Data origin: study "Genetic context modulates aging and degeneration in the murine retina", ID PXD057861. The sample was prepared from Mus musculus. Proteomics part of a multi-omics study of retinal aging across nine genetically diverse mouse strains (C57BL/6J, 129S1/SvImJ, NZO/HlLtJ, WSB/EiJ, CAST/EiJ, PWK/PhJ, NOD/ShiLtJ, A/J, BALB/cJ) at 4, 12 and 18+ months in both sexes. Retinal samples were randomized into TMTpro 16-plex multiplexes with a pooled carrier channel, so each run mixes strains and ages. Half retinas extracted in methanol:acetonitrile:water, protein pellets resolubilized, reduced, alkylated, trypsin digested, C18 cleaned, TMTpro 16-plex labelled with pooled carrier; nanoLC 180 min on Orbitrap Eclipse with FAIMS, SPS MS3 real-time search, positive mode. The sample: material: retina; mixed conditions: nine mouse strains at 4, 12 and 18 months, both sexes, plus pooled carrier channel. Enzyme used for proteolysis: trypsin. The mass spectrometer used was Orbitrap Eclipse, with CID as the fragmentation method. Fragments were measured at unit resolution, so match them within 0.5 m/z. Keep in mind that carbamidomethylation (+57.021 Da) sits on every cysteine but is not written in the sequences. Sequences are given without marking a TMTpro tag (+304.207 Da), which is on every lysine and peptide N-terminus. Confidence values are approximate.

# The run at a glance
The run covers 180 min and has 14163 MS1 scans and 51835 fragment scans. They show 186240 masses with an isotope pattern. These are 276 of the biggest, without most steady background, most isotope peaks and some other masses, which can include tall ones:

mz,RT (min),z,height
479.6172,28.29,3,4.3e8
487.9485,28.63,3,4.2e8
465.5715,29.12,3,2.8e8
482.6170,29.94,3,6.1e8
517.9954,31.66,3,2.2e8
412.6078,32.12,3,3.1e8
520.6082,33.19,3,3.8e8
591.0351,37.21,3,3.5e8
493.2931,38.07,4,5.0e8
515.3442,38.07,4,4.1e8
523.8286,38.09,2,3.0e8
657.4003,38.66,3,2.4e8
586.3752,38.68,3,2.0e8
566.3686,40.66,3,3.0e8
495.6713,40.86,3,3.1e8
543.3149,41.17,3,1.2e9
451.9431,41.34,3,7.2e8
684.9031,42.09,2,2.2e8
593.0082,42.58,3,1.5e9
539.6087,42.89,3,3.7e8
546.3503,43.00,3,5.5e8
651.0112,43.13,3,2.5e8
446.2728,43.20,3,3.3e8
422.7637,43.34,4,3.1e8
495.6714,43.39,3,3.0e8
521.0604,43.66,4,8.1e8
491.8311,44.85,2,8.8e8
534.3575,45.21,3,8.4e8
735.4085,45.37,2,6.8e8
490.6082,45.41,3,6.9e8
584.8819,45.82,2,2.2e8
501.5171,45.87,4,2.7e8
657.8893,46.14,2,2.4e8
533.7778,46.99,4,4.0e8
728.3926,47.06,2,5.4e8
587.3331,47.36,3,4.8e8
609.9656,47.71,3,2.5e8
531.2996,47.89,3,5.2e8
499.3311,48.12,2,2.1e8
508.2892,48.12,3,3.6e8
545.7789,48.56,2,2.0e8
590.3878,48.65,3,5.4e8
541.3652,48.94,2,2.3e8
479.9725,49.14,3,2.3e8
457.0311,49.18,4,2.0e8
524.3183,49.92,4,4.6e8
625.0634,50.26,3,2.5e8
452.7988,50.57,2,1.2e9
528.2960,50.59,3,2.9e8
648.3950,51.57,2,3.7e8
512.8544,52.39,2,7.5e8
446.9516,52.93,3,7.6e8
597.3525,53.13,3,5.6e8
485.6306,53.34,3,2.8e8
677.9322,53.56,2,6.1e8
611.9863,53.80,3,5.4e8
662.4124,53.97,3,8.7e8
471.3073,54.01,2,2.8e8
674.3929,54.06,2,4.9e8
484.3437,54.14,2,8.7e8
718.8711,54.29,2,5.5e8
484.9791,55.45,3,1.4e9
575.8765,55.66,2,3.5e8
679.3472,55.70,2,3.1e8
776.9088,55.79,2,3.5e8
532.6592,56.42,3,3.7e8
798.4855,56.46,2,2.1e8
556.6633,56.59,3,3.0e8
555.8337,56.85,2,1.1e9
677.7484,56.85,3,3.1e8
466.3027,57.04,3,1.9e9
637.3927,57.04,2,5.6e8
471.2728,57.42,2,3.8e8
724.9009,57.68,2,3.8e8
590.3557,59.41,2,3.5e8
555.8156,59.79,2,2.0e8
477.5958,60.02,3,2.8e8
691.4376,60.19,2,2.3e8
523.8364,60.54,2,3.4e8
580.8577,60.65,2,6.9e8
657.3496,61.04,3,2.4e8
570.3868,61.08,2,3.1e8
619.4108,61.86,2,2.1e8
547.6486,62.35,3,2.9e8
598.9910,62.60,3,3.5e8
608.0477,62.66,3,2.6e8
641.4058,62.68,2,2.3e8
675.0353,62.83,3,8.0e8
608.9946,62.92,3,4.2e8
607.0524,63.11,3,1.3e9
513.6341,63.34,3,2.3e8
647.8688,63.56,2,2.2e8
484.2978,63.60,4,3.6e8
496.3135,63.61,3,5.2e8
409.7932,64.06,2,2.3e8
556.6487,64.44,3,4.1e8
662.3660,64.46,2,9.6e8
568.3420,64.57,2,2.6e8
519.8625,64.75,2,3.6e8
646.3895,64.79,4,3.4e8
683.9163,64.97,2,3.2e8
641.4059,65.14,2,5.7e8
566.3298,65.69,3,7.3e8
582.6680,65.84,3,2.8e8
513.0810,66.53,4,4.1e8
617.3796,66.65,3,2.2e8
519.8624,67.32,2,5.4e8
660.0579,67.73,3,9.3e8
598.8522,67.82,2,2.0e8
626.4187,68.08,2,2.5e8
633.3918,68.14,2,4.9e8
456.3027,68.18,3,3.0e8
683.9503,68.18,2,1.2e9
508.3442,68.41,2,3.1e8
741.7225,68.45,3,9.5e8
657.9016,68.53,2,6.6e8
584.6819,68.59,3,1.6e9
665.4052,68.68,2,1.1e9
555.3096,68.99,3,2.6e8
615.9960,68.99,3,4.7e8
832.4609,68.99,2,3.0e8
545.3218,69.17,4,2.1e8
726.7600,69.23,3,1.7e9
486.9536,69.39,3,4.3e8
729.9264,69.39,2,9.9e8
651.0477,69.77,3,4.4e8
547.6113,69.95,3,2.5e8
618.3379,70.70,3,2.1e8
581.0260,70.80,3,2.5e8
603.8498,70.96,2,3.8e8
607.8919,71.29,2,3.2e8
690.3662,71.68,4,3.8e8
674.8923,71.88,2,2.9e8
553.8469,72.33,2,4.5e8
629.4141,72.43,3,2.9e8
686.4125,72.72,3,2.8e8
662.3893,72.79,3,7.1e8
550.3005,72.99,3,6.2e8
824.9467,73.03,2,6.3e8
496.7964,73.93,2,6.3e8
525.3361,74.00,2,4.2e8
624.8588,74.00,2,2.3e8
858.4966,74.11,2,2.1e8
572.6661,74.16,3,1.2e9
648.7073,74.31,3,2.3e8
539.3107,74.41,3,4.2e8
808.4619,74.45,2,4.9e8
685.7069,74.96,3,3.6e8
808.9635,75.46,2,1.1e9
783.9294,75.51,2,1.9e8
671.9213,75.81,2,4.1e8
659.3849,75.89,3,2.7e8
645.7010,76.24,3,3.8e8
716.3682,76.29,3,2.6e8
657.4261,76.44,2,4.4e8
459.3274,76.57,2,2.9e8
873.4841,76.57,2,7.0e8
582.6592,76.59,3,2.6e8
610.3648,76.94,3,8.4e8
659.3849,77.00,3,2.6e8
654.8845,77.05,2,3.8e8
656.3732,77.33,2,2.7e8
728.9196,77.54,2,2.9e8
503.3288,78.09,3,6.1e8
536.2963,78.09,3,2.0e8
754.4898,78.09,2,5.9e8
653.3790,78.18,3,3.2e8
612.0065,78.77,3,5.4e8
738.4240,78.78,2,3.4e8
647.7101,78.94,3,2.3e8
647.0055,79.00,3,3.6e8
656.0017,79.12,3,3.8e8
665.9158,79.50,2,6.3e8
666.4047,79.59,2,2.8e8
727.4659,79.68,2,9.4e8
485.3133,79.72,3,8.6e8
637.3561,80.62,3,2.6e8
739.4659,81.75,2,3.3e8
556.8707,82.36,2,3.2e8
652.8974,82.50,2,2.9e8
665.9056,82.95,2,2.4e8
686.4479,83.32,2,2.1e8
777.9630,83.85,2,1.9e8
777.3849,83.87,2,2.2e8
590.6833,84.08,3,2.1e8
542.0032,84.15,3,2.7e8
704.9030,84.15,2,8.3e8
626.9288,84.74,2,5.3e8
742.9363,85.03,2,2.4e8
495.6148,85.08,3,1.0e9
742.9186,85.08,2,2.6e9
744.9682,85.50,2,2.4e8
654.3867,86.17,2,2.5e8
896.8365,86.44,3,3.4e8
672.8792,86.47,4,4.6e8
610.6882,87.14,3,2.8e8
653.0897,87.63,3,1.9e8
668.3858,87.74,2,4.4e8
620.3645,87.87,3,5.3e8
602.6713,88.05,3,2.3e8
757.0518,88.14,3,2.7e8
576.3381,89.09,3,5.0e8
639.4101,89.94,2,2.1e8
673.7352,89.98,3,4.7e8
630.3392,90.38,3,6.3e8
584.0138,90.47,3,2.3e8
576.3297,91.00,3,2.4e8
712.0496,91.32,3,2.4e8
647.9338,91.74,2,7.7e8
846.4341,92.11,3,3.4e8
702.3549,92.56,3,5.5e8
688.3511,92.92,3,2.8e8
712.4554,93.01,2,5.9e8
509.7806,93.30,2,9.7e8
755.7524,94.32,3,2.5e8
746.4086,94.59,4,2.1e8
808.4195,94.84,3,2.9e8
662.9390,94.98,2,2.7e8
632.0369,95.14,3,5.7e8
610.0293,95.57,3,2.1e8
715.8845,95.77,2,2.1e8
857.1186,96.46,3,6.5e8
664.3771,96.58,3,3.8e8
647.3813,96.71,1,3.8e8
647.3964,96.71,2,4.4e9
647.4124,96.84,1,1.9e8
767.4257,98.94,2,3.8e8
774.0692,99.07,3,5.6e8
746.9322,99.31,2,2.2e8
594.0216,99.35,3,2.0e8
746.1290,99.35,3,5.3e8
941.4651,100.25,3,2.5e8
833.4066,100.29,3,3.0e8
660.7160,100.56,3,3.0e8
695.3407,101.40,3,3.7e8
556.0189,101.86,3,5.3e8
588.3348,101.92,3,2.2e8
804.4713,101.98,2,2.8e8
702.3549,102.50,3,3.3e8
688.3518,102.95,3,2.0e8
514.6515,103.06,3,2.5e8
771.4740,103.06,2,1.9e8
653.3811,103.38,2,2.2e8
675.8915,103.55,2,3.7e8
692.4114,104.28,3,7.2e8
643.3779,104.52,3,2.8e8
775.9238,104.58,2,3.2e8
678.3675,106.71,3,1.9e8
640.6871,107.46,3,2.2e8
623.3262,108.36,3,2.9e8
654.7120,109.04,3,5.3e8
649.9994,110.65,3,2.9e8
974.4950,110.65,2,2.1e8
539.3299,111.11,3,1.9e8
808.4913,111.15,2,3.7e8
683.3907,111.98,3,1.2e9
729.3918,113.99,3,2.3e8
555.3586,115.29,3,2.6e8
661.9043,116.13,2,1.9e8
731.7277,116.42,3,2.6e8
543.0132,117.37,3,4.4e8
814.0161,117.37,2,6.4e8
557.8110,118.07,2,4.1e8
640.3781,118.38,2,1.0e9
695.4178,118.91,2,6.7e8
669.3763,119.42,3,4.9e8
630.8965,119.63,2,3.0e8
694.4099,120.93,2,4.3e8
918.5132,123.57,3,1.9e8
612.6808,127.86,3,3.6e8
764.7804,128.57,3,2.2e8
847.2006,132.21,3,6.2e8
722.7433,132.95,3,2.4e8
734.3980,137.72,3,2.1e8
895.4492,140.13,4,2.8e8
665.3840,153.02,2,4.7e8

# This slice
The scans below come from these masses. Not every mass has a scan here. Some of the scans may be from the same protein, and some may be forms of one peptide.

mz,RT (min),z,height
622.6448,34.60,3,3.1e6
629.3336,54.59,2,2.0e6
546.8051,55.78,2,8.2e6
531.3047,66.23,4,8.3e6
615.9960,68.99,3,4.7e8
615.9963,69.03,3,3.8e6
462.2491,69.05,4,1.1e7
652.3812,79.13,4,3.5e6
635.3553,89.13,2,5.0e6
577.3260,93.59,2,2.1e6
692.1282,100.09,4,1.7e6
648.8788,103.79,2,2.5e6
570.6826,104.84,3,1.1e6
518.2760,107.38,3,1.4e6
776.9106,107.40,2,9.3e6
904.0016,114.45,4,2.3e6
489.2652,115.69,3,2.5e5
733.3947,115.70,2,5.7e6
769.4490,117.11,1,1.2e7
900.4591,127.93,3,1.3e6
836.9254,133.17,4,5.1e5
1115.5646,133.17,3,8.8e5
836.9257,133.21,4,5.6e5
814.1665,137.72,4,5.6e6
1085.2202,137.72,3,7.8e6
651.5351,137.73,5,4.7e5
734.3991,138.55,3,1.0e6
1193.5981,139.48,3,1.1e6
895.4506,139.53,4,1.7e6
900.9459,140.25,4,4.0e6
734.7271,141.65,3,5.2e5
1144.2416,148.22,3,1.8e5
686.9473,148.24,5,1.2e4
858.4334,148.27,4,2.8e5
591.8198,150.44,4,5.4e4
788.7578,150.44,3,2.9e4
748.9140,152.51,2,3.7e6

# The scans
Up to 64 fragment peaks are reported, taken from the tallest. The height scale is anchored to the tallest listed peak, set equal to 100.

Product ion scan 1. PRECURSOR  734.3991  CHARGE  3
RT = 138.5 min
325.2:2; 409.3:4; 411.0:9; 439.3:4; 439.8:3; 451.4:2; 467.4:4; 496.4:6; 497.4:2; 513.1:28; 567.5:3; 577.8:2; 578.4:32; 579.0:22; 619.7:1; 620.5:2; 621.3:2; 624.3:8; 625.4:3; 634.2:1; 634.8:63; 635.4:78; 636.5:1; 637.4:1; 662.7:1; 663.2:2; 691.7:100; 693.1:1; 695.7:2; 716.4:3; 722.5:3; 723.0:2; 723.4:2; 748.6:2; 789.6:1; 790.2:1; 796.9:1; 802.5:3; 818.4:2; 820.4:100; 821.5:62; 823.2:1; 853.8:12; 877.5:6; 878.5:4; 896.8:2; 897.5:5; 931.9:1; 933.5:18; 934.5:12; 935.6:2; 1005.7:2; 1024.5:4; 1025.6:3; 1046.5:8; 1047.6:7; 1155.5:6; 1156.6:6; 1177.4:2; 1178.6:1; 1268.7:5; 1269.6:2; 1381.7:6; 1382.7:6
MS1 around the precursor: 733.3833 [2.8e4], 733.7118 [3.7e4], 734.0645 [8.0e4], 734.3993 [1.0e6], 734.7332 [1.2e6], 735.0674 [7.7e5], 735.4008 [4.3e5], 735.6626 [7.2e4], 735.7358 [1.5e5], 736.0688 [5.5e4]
Call: LAMQEFMILPVGASSFR, confident, 99%
Interpreted peaks:
409.3 → y3
624.3 → y6
820.4 → y8
411.0 → y8++
933.5 → y9
467.4 → y9++
1046.5 → y10
877.5 → b5
439.3 → b5++
1024.5 → b6
513.1 → b6++
1155.5 → b7
578.4 → b7++
1268.7 → b8
634.8 → b8++
1381.7 → b9
691.7 → b9++
853.8 → b13++
802.5 → y8-H2O
625.4 → y6 isotope
821.5 → y8 isotope
878.5 → b5 isotope
934.5 → y9 isotope
1025.6 → b6 isotope
1269.6 → b8 isotope
1382.7 → b9 isotope

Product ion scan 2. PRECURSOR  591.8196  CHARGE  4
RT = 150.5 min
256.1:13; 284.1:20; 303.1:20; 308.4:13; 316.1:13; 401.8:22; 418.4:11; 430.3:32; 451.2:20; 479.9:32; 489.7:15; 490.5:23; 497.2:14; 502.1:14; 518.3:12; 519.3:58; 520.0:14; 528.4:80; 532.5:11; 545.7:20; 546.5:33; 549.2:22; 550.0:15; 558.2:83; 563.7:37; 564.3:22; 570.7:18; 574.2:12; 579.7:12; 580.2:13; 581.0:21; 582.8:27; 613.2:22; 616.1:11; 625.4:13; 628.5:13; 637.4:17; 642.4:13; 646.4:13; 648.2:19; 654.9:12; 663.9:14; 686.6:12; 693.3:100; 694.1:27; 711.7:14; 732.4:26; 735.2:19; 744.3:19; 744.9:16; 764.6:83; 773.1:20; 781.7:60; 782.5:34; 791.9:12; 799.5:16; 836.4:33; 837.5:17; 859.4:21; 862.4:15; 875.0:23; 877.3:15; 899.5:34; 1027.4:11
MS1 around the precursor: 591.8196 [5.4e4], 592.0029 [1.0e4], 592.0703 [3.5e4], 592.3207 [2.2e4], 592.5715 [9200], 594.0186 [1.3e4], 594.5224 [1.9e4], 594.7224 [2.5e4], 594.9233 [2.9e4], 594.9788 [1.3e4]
Call: DVPWGVDSLITLAFQDQR, confident, 99%
Interpreted peaks:
303.1 → y2
418.4 → y3
693.3 → y5
764.6 → y6
877.3 → y7
646.4 → y11++
781.7 → y14++
875.0 → y15++
519.3 → b2
479.9 → b6++
836.4 → b13++
546.5 → y9++ or y4
637.4 → b9++ or y11-H2O++
859.4 → b5 or y7-H2O

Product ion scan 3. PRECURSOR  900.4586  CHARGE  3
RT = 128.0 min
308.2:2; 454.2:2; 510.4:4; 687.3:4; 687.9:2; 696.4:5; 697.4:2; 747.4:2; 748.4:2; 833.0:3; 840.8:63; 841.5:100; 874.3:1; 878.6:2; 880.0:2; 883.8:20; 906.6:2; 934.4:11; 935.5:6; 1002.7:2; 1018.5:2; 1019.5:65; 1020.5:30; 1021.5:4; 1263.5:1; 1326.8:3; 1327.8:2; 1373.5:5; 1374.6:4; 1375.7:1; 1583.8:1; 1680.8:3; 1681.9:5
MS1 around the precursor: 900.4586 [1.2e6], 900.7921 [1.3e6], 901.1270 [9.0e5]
Call: DFEPLLPPLPDNIPDSEEAMR, fairly confident, 90%
Interpreted peaks:
934.4 → y8
1373.5 → y12
687.3 → y12++
1583.8 → y14
1680.8 → y15
840.8 → y15++
1002.7 → y18++
696.4 → b3
906.6 → b5
1019.5 → b6
510.4 → b6++
1326.8 → b9
883.8 → b13++
697.4 → b3 isotope
935.5 → y8 isotope
1020.5 → b6 isotope
1327.8 → b9 isotope
1374.6 → y12 isotope

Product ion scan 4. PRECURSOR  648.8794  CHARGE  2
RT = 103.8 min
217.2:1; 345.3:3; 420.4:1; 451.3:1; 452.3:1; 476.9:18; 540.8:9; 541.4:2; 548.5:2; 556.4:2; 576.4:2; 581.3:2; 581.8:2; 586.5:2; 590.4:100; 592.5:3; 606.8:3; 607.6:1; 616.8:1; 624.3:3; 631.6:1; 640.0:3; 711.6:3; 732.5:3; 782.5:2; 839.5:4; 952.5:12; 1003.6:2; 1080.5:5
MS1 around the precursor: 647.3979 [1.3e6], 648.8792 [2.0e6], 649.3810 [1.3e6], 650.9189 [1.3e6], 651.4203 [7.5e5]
Call: FTASAGIQVV, confident, 99%
Interpreted peaks:
217.2 → y2
345.3 → y3
586.5 → y6
452.3 → b1
624.3 → b3
711.6 → b4
782.5 → b5
839.5 → b6
952.5 → b7
1080.5 → b8
640.0 → parent-H2O++

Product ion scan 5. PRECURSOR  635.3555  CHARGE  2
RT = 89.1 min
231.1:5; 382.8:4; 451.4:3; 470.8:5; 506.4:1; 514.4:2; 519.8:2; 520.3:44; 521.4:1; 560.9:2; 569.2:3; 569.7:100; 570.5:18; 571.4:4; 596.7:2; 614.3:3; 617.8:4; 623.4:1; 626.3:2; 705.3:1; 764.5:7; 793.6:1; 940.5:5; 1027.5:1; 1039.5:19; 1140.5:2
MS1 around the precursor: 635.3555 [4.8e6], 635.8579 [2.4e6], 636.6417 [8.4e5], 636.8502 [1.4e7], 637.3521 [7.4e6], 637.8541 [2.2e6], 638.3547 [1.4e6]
Call: AGYTDQVVI, leaning, 80%
Interpreted peaks:
231.1 → y2
940.5 → b6
1039.5 → b7

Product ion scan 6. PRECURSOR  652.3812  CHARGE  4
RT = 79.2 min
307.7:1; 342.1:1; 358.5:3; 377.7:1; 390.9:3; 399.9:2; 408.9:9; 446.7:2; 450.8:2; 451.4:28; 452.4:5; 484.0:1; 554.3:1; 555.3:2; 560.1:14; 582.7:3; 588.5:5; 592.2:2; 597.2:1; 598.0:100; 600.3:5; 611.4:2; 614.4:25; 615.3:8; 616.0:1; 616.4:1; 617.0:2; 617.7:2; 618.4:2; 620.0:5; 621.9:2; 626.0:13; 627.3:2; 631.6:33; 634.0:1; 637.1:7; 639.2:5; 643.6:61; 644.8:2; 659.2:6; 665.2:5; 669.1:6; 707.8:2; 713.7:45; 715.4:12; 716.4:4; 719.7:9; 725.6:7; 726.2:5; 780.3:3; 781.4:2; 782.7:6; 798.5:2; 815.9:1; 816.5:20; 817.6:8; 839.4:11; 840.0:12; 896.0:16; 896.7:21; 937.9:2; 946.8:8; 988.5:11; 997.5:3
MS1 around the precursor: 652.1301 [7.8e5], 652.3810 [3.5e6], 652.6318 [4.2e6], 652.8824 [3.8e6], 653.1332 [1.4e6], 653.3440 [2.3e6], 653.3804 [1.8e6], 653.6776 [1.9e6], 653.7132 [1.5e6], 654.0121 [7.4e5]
Call: NKQELDINNITTYK, confident, 99%
Interpreted peaks:
451.4 → y1
614.4 → y2
715.4 → y3
358.5 → y3++
816.5 → y4
408.9 → y4++
611.4 → b5++
669.1 → b6++
725.6 → b7++
782.7 → b8++
839.4 → b9++
896.0 → b10++
946.8 → b11++
988.5 → b12-H2O++ or b12-NH3++
452.4 → y1 isotope
615.3 → y2 isotope
716.4 → y3 isotope
817.6 → y4 isotope

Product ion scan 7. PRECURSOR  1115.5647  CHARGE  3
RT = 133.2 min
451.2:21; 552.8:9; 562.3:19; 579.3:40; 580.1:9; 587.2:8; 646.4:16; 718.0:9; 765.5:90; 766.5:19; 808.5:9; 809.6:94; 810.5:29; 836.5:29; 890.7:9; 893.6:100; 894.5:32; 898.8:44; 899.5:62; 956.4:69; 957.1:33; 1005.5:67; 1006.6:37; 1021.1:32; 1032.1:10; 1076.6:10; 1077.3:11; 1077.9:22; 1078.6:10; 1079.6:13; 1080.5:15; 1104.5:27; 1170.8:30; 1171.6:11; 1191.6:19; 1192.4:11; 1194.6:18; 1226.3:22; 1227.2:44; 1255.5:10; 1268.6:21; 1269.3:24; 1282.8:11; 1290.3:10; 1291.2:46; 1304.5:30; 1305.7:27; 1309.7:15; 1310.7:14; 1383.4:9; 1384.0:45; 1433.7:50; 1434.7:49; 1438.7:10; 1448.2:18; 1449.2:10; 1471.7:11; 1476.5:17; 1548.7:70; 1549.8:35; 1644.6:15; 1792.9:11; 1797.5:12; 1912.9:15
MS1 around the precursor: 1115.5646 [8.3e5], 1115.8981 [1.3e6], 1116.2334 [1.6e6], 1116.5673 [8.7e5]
Call: VQNYPVVSIEDPFDQDDWGAWQK, confident, 99%
Interpreted peaks:
451.2 → y1
579.3 → y2
765.5 → y3
836.5 → y4
893.6 → y5
1079.6 → y6
1194.6 → y7
1309.7 → y8
898.8 → y12++
956.4 → y13++
1021.1 → y14++
1077.9 → y15++
1170.8 → y17++
1268.6 → y19++
1471.7 → y22++
646.4 → b3
809.6 → b4
1005.5 → b6
1104.5 → b7
552.8 → b7++
1191.6 → b8
1304.5 → b9
1433.7 → b10
1548.7 → b11
1792.9 → b13
1226.3 → b18++
1255.5 → b19++
1384.0 → b21++
562.3 → y2-NH3
1438.7 → b22-H2O++
580.1 → y2 isotope
766.5 → y3 isotope
810.5 → b4 isotope
894.5 → y5 isotope
1006.6 → b6 isotope
1192.4 → b8 isotope
1305.7 → b9 isotope
1310.7 → y8 isotope
1434.7 → b10 isotope
1549.8 → b11 isotope

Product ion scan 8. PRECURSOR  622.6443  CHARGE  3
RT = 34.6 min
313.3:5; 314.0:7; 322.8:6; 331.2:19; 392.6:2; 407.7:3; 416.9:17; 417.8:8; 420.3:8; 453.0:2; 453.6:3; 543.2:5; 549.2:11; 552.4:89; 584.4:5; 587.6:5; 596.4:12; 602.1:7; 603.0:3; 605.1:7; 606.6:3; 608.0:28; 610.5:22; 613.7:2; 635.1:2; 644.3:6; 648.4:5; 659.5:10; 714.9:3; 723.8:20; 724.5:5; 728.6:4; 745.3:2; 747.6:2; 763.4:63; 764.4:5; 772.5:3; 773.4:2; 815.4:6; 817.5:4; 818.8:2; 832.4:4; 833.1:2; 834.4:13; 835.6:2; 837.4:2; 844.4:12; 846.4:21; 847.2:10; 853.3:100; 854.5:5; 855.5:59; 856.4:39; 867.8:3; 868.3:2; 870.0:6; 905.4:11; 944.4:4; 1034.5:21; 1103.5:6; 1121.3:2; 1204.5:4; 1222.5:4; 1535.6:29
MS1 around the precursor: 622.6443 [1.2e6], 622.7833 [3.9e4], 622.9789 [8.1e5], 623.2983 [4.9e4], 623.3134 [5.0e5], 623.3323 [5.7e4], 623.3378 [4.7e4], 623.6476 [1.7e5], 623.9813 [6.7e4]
Call: DEVDAAESTPTDRR, confident, 99%
Interpreted peaks:
331.2 → y2
644.3 → y5
322.8 → y5++
832.4 → y7
416.9 → y7++
1103.5 → y10
552.4 → y10++
659.5 → y12++
723.8 → y13++
420.3 → b1
549.2 → b2
648.4 → b3
763.4 → b4
834.4 → b5
905.4 → b6
1034.5 → b7
1222.5 → b9
1535.6 → b12
846.4 → b13++
815.4 → y7-NH3
407.7 → y7-H2O++
944.4 → y8-NH3
543.2 → y10-H2O++
714.9 → y13-H2O++
1204.5 → b9-H2O
837.4 → b13-H2O++
764.4 → b4 isotope

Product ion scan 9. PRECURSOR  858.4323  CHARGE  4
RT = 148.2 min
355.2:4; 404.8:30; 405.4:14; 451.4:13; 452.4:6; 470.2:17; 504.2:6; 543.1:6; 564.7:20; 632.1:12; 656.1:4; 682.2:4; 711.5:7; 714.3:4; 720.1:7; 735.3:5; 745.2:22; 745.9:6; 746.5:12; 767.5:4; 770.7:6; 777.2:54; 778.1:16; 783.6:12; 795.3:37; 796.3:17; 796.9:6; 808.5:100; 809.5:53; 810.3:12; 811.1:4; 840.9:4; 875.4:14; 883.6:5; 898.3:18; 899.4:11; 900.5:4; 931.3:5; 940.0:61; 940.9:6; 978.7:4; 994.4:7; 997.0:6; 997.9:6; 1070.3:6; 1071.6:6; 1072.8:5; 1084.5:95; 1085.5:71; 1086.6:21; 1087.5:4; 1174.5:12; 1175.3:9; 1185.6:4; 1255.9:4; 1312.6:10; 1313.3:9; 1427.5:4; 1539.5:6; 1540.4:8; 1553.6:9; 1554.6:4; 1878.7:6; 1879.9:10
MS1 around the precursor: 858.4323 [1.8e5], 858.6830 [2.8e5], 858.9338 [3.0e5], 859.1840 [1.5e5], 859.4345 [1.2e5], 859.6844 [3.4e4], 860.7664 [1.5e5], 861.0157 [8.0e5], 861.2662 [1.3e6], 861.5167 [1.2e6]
Call: AMIDYWPQEDPDIPCMDAGLPFLK, fairly confident, 90%
Interpreted peaks:
451.4 → y1
711.5 → y3
808.5 → y4
404.8 → y4++
978.7 → y6
777.2 → y11++
997.0 → y15++
1174.5 → y18++
735.3 → b4
898.3 → b5
1084.5 → b6
1553.6 → b10
883.6 → b12++
1878.7 → b13
809.5 → y4 isotope
899.4 → b5 isotope
1085.5 → b6 isotope
1554.6 → b10 isotope

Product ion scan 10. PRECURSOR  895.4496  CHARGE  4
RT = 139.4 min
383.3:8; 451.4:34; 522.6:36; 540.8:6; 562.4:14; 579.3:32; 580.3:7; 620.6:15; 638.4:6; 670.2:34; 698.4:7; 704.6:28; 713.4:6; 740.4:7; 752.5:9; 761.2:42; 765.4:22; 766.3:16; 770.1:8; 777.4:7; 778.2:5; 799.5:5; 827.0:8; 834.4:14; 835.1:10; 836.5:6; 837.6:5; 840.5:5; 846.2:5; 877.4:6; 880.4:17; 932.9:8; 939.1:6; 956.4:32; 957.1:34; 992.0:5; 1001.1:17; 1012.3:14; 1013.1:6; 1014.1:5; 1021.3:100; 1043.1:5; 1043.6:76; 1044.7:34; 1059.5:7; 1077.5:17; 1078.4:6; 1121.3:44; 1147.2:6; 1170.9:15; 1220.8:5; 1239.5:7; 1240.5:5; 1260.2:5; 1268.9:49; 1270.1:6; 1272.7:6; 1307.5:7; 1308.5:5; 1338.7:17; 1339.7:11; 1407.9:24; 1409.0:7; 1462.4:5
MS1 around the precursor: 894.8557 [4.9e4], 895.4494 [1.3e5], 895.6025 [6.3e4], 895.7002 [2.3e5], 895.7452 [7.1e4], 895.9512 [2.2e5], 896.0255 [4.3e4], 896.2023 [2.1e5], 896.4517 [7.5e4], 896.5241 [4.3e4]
Against scan 7, this peptide measures about 234.10 Da heavier. Recurring here: scan 7's y2, y3, y4, y13++, y14++, y15++, y17++ and y19++. Moved by the same mass: that scan's b3 to 880.4 (b5 here), b4 to 1043.6 (b6 here), b6 to 1239.5 (b8 here), b7 to 1338.7 (b9 here).
Call: SFVQNYPVVSIEDPFDQDDWGAWQK, confident, 99%
Interpreted peaks:
451.4 → y1
579.3 → y2
765.4 → y3
383.3 → y3++
836.5 → y4
956.4 → y13++
1021.3 → y14++
1077.5 → y15++
1121.3 → y16++
1170.9 → y17++
1268.9 → y19++
638.4 → b3
880.4 → b5
1043.6 → b6
1239.5 → b8
620.6 → b8++
1338.7 → b9
834.4 → b12++
1407.9 → b22++
562.4 → y2-NH3
580.3 → y2 isotope
1044.7 → b6 isotope
1240.5 → b8 isotope
1339.7 → b9 isotope

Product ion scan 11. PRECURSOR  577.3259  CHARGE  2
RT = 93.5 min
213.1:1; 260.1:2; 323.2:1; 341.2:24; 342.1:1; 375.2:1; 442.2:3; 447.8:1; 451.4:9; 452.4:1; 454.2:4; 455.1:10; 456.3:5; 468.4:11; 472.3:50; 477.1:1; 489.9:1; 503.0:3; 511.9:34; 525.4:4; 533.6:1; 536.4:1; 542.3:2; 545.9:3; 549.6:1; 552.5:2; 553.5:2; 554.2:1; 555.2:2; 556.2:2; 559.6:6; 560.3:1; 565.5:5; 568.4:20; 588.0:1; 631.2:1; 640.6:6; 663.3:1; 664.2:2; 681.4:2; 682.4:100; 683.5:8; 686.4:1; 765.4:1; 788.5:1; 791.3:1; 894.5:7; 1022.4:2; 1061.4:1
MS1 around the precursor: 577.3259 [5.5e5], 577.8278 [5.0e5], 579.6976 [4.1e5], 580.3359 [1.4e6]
Call: YITPDQL, confident, 99%
Interpreted peaks:
472.3 → y4
468.4 → b1
682.4 → b3
894.5 → b5
454.2 → y4-H2O
455.1 → y4-NH3
553.5 → a2
568.4 → parent-H2O++
683.5 → b3 isotope

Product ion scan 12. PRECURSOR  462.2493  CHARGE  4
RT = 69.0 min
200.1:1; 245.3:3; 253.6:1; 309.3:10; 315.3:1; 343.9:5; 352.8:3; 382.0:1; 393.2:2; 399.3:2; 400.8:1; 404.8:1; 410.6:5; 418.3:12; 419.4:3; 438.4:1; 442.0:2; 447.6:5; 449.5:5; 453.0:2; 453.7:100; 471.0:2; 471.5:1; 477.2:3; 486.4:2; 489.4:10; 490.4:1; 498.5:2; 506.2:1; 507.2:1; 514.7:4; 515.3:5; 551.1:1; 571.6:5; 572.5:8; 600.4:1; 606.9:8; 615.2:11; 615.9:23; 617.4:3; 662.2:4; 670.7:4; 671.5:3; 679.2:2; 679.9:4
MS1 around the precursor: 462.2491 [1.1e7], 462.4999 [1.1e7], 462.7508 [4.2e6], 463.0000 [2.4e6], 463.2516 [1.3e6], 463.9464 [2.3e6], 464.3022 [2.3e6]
Call: LAQSNGWGVMVSHR, confident, 99%
Interpreted peaks:
486.4 → y8++
615.2 → y11++
453.7 → y12+++
418.3 → b1
489.4 → b2
617.4 → b3
309.3 → b3++
419.4 → b1 isotope
490.4 → b2 isotope

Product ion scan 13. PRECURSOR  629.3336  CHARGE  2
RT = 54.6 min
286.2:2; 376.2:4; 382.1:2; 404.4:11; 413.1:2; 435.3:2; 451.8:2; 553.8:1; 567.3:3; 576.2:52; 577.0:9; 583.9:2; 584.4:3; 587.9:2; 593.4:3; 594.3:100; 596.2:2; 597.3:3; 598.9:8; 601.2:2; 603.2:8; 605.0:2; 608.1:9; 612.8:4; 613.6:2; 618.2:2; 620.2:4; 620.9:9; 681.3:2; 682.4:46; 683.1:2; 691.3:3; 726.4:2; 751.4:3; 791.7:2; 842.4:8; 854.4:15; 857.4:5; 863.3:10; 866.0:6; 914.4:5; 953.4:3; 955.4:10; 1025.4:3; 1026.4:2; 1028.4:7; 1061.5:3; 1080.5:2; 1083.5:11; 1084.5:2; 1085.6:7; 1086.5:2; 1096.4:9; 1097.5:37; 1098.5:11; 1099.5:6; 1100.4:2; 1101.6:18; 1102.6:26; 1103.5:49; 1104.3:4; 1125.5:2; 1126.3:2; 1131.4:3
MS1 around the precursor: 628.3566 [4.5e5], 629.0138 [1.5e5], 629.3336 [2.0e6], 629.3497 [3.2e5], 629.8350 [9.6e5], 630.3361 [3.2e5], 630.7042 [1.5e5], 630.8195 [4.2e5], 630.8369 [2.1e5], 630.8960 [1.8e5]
Call: VYDCLQR, confident, 99%
Interpreted peaks:
576.2 → y4
691.3 → y5
854.4 → y6
404.4 → b1
567.3 → b2
682.4 → b3
842.4 → b4
955.4 → b5
1083.5 → b6
376.2 → a1
1084.5 → b6 isotope

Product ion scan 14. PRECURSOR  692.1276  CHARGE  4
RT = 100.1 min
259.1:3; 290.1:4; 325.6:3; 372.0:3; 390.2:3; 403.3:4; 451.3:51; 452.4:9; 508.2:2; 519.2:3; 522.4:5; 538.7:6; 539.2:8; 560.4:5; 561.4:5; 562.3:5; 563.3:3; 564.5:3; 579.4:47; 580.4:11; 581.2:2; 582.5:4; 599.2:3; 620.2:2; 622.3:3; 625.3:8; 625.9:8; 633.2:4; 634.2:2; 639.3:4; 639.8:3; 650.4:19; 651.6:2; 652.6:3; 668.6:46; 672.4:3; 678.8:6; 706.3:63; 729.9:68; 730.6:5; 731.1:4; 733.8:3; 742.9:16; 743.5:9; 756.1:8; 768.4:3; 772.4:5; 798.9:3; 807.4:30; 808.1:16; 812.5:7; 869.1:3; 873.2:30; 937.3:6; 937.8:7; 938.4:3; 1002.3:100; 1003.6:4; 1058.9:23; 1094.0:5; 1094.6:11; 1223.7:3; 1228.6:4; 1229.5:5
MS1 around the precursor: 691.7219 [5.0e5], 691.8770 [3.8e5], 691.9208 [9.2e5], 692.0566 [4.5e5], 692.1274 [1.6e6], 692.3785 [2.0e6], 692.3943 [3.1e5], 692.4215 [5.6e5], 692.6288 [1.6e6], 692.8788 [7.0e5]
Call: FKDEDLQEMEELAQK, confident, 99%
Interpreted peaks:
451.3 → y1
579.4 → y2
650.4 → y3
742.9 → b7++
807.4 → b8++
873.2 → b9++
1002.3 → b11++
1058.9 → b12++
562.3 → y2-NH3
580.4 → y2 isotope

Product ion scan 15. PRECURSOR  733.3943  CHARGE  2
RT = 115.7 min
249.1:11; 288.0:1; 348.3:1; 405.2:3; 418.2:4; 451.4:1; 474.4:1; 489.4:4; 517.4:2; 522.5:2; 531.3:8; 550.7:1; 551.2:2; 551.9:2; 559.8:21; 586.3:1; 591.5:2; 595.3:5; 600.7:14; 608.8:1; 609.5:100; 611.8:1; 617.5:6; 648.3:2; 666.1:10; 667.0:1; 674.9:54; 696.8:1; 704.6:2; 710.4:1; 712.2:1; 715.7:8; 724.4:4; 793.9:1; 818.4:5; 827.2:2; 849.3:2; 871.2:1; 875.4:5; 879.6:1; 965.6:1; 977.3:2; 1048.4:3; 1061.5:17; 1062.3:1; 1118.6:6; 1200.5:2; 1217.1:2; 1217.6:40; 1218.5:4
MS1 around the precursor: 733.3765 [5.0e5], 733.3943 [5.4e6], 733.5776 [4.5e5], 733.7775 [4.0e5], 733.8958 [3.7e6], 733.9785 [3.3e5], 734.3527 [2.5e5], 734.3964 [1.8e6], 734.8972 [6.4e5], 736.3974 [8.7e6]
Compared with scan 12, this peptide measures about 380.19 Da lighter. Shared peaks include scan 12's b1, b2 and b3.
Call: LAQSNGWGVMV, confident, 99%
Interpreted peaks:
249.1 → y2
405.2 → y4
849.3 → y8
1048.4 → y10
418.2 → b1
489.4 → b2
617.5 → b3
704.6 → b4
818.4 → b5
875.4 → b6
1061.5 → b7
1118.6 → b8
1217.6 → b9
724.4 → parent-H2O++
1062.3 → b7 isotope
1218.5 → b9 isotope

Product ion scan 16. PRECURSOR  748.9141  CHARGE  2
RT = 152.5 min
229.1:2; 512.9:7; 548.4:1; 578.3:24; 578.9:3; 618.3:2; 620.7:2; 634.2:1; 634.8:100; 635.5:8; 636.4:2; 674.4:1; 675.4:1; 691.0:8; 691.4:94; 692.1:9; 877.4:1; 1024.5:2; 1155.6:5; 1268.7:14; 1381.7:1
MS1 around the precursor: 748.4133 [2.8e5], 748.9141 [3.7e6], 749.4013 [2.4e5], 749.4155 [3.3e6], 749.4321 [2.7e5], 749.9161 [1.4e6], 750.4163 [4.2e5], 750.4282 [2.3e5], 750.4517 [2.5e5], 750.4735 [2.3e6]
Against scan 1, this peptide measures about 704.36 Da lighter. Recurring here: scan 1's b6, b6++, b7, b8 and b9. Moved by the same mass: that scan's y9 to 229.1 (y2 here).
Call: LAMQEFMILP, fairly confident, 90%
Interpreted peaks:
229.1 → y2
1024.5 → b6
512.9 → b6++
1155.6 → b7
1268.7 → b8
1381.7 → b9

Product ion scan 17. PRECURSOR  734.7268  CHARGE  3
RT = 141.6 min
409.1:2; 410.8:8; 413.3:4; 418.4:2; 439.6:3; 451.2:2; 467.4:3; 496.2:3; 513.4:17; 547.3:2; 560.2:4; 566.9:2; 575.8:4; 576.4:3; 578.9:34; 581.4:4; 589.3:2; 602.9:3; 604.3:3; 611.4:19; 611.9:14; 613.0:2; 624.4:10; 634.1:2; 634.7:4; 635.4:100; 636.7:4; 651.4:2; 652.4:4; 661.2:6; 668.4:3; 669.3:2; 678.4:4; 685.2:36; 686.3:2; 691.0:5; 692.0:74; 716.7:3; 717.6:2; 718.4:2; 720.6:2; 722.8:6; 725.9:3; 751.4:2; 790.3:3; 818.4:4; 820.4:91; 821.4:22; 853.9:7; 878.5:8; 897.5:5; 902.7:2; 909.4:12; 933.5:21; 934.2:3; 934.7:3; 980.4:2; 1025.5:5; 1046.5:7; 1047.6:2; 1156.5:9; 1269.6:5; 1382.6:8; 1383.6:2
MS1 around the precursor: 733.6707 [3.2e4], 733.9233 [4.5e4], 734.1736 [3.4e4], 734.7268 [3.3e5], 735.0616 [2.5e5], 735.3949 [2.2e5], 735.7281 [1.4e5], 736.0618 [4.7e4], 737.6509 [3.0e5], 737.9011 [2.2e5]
Compared with scan 1, this peptide measures about 0.98 Da heavier. Shared peaks include that scan's b13++, y3, y6, y8, y8++, y9, y9++ and y10.
Call: LAMQ[Deamidated]EFMILPVGASSFR, fairly confident, 90%
Interpreted peaks:
409.1 → y3
496.2 → y4
624.4 → y6
820.4 → y8
410.8 → y8++
933.5 → y9
467.4 → y9++
1046.5 → y10
418.4 → b1
878.5 → b5
1025.5 → b6
513.4 → b6++
1156.5 → b7
578.9 → b7++
1269.6 → b8
635.4 → b8++
1382.6 → b9
692.0 → b9++
818.4 → b12++
853.9 → b13++
897.5 → b14++
821.4 → y8 isotope
1047.6 → y10 isotope
1383.6 → b9 isotope

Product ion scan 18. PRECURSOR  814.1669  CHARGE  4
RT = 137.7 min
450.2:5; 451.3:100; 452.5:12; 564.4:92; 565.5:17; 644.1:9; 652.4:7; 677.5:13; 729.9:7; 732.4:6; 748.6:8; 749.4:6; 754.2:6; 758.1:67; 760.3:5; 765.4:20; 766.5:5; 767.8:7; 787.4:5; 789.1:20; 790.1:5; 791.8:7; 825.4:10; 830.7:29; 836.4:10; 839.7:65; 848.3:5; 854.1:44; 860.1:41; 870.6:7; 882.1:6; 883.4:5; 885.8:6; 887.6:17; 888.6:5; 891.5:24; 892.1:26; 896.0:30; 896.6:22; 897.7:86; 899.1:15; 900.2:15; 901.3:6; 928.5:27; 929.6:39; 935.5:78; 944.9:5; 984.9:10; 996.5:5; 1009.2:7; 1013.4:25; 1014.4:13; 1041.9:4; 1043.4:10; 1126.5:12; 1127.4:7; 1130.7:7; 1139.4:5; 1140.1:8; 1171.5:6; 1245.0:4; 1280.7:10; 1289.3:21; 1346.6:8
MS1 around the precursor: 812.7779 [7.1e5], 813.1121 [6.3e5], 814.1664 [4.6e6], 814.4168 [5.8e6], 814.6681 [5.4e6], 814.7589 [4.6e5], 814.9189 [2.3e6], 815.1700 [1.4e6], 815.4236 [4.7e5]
Call: AFELYDQDGNGYIDENELDALLK, confident, 99%
Interpreted peaks:
451.3 → y1
564.4 → y2
677.5 → y3
748.6 → y4
789.1 → y11++
870.6 → y12++
899.1 → y13++
984.9 → y15++
652.4 → b3
765.4 → b4
928.5 → b5
1043.4 → b6
1171.5 → b7
644.1 → b8++
758.1 → b11++
839.7 → b12++
896.0 → b13++
1289.3 → b20++
452.5 → y1 isotope
565.5 → y2 isotope
766.5 → b4 isotope

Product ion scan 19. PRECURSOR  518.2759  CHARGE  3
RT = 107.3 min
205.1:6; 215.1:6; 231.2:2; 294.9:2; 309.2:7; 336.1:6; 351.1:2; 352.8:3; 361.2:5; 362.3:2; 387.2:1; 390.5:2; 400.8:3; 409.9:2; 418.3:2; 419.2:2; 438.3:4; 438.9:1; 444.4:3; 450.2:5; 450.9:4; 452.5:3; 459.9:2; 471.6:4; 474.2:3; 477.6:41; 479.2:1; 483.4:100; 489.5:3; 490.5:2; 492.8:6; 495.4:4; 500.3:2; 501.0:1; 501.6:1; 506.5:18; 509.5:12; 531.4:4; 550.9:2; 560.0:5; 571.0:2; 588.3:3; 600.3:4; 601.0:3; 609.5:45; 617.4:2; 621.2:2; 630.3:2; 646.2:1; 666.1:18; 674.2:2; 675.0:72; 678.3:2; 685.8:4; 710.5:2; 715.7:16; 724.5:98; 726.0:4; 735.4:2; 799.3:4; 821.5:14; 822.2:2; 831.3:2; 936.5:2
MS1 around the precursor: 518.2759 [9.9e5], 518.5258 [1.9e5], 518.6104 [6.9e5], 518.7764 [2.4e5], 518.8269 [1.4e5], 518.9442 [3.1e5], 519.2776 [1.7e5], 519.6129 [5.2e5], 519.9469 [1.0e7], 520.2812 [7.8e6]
Relative to scan 15, the neutral mass is about 87.03 Da heavier. Shared peaks include scan 15's b2 and b3. Moved by the same mass: scan 15's y2 to 336.1 (y3 here).
Call: LAQSNGWGVMVS, fairly confident, 90%
Interpreted peaks:
205.1 → y2
336.1 → y3
735.4 → y7
489.5 → b2
617.4 → b3
438.3 → b6++
531.4 → b7++
609.5 → b9++
675.0 → b10++
724.5 → b11++
474.2 → y5-H2O
666.1 → b10-H2O++
715.7 → b11-H2O++

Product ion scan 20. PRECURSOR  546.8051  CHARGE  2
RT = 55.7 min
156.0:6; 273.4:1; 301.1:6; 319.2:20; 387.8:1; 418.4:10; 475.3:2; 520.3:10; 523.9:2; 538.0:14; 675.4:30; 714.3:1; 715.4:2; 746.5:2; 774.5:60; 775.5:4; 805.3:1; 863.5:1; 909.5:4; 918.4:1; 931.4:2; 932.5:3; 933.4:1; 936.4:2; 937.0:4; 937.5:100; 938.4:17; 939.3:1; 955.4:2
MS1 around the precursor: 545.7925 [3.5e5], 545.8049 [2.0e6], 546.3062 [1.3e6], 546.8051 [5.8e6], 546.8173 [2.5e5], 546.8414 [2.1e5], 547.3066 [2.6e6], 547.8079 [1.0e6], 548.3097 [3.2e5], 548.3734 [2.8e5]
Call: LGAEVYH, tentative, 50% or IGAEVYH, tentative, 50%
I/L variants: identical fragment masses.
Interpreted peaks (top candidate):
156.0 → y1
319.2 → y2
418.4 → b1
475.3 → b2
774.5 → b5
937.5 → b6
301.1 → y2-H2O
746.5 → a5
909.5 → a6
675.4 → y6 or b4
538.0 → parent-H2O++
775.5 → b5 isotope
938.4 → b6 isotope

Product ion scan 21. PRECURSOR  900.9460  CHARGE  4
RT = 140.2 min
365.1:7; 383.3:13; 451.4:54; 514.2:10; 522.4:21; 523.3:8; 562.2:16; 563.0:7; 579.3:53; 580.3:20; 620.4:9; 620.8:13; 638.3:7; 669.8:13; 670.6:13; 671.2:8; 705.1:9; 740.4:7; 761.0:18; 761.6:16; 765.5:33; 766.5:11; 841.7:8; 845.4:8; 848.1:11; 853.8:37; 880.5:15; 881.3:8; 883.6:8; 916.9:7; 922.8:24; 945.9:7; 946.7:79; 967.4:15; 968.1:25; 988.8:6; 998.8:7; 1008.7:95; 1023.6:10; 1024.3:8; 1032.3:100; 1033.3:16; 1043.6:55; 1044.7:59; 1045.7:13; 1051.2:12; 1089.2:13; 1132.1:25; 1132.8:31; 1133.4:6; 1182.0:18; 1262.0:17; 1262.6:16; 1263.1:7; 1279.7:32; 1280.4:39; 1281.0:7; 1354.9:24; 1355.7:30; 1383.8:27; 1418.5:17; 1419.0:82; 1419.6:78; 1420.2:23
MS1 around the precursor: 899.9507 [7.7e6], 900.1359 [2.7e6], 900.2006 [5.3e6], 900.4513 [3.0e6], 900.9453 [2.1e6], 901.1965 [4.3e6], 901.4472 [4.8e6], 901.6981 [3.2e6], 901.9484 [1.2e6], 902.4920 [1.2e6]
Call: SFVQNYPVVSIEDPFDQDDWGAWQK with a sodium ion in place of a proton (+21.982 Da) (unlocalised), tentative, 40%
Interpreted peaks:
451.4 → y1
579.3 → y2
765.5 → y3
383.3 → y3++
967.4 → y13++
1032.3 → y14++
1132.1 → y16++
1182.0 → y17++
1279.7 → y19++
638.3 → b3
880.5 → b5
1043.6 → b6
1262.0 → b19++
1354.9 → b20++
1419.0 → b22++
620.4 → b3-H2O or b8++
580.3 → y2 isotope
881.3 → b5 isotope

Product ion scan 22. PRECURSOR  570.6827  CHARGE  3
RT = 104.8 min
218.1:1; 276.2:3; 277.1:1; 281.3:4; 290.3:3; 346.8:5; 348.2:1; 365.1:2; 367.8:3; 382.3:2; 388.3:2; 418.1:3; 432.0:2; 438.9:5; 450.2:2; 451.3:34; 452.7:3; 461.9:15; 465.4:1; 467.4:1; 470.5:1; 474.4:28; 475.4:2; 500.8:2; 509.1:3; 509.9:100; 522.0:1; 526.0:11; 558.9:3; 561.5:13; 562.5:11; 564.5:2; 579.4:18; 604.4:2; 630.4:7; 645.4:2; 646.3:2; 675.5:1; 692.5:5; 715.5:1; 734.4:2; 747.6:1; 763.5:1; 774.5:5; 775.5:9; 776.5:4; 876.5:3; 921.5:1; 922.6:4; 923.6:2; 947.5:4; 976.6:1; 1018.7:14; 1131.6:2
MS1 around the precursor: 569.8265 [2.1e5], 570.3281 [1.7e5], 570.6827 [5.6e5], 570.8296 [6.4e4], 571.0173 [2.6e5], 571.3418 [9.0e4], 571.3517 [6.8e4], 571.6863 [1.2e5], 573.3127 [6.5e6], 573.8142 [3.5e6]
Call: ISELEAALQK, confident, 99%
Interpreted peaks:
451.3 → y1
579.4 → y2
290.3 → y2++
692.5 → y3
346.8 → y3++
876.5 → b5
438.9 → b5++
947.5 → b6
474.4 → b6++
1018.7 → b7
509.9 → b7++
630.4 → b9++
561.5 → y2-H2O

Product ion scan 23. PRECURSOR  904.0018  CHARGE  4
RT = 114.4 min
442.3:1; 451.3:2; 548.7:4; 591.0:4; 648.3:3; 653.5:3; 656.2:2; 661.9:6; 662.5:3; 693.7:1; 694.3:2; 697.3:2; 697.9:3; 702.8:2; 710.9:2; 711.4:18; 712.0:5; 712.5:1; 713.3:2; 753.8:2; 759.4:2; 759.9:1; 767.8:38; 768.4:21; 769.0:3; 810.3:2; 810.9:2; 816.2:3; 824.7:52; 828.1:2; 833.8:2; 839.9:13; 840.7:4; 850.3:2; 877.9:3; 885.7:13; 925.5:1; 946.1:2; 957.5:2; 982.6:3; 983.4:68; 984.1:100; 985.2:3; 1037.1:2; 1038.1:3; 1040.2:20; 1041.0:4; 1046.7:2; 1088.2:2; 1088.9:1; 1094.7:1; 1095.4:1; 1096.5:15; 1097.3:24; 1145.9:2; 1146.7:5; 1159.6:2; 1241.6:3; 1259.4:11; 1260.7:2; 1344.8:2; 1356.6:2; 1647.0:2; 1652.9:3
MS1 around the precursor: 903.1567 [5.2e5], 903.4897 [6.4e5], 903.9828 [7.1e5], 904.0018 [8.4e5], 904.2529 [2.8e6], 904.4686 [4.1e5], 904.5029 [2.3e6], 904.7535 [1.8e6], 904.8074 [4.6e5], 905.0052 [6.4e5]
Call: HIADLAGNPEVILPVPAFNVIN[Ammonia-loss]GGSHAGNK, doubtful, 15% or HIADLAGNPEVILPVPAFNVINGGSHAGN[Ammonia-loss]K, doubtful, 10% or HIADLAGNPEVILPVPAFN[Ammonia-loss]VINGGSHAGNK, doubtful, 10%
These differ only in where the modification sits.
Interpreted peaks (top candidate):
451.3 → y1
1241.6 → y10
885.7 → y15++
983.4 → y17++
656.2 → y17+++
1040.2 → y18++
1259.4 → y22++
839.9 → y22+++
877.9 → y23+++
982.6 → b7
711.4 → b11++
767.8 → b12++
824.7 → b13++
1096.5 → b8 or y19++

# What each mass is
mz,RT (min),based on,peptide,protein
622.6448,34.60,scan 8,DEVDAAESTPTDRR,Epb41l3
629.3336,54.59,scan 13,VYDCLQR,Mpp4
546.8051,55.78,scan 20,LGAEVYH (I or L uncertain),Eno1 (or a close relative)
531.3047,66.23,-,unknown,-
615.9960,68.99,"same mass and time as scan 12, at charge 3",LAQSNGWGVMVSHR,Eno1 (or a close relative)
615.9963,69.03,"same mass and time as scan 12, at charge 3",LAQSNGWGVMVSHR,Eno1 (or a close relative)
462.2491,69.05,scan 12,LAQSNGWGVMVSHR,Eno1 (or a close relative)
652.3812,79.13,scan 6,NKQELDINNITTYK,Calb1
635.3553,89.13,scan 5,AGYTDQVVI (uncertain),"Eno1, if the peptide is right"
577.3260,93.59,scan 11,YITPDQL,Eno1
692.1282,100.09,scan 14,FKDEDLQEMEELAQK,Mpp4
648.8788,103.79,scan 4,FTASAGIQVV,Eno1
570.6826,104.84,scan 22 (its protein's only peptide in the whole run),ISELEAALQK,Hook1 (rests on one peptide)
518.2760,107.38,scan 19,LAQSNGWGVMVS,Eno1 (or a close relative)
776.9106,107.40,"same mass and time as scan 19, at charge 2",LAQSNGWGVMVS,Eno1 (or a close relative)
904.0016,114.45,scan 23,HIADLAGNPEVILPVPAFNVIN[Ammonia-loss]GGSHAGNK (only a guess),"Eno1, if the peptide is right"
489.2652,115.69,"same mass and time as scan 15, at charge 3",LAQSNGWGVMV,Eno1 (or a close relative)
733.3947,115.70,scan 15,LAQSNGWGVMV,Eno1 (or a close relative)
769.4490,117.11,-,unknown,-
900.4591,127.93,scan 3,DFEPLLPPLPDNIPDSEEAMR,Mpp4
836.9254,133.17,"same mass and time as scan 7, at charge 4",VQNYPVVSIEDPFDQDDWGAWQK,Eno1
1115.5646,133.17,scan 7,VQNYPVVSIEDPFDQDDWGAWQK,Eno1
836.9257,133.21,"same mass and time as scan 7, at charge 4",VQNYPVVSIEDPFDQDDWGAWQK,Eno1
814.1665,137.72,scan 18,AFELYDQDGNGYIDENELDALLK,Calb1
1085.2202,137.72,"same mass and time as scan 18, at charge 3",AFELYDQDGNGYIDENELDALLK,Calb1
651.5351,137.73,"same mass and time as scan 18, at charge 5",AFELYDQDGNGYIDENELDALLK,Calb1
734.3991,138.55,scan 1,LAMQEFMILPVGASSFR,Eno1
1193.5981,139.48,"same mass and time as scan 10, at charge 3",SFVQNYPVVSIEDPFDQDDWGAWQK,Eno1
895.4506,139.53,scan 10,SFVQNYPVVSIEDPFDQDDWGAWQK,Eno1
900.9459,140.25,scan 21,SFVQNYPVVSIEDPFDQDDWGAWQK + a sodium ion in place of a proton (+21.982 Da) (site open) (only a guess),"Eno1, if the peptide is right"
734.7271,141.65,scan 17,LAMQ[Deamidated]EFMILPVGASSFR,Eno1
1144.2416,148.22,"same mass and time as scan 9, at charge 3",AMIDYWPQEDPDIPCMDAGLPFLK,Mpp4
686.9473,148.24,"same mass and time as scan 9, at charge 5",AMIDYWPQEDPDIPCMDAGLPFLK,Mpp4
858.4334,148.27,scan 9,AMIDYWPQEDPDIPCMDAGLPFLK,Mpp4
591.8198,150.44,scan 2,DVPWGVDSLITLAFQDQR,Fscn1
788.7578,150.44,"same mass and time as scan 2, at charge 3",DVPWGVDSLITLAFQDQR,Fscn1
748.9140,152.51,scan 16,LAMQEFMILP,Eno1 (or a close relative)

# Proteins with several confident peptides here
- Scans 1, 4, 7, 10, 11, 12, 15, 16, 17, 19 and 20: 10 peptides of Alpha-enolase (Eno1, P17182). These scans cover residues 163-179, 184-190, 270-276, 282-316 and 359-372 of its 434 residues. 5 of the peptides could also come from a close relative. Scans 5, 21 and 23 may belong here too.
- Scans 3, 9, 13 and 14: 4 peptides of MAGUK p55 subfamily member 4 (Mpp4, Q6P7F1). These scans cover residues 67-73, 132-152, 248-271 and 571-585 of its 635 residues.
- Scans 6 and 18: 2 peptides of Calbindin (Calb1, P12658). These scans cover residues 194-216 and 222-235 of its 261 residues.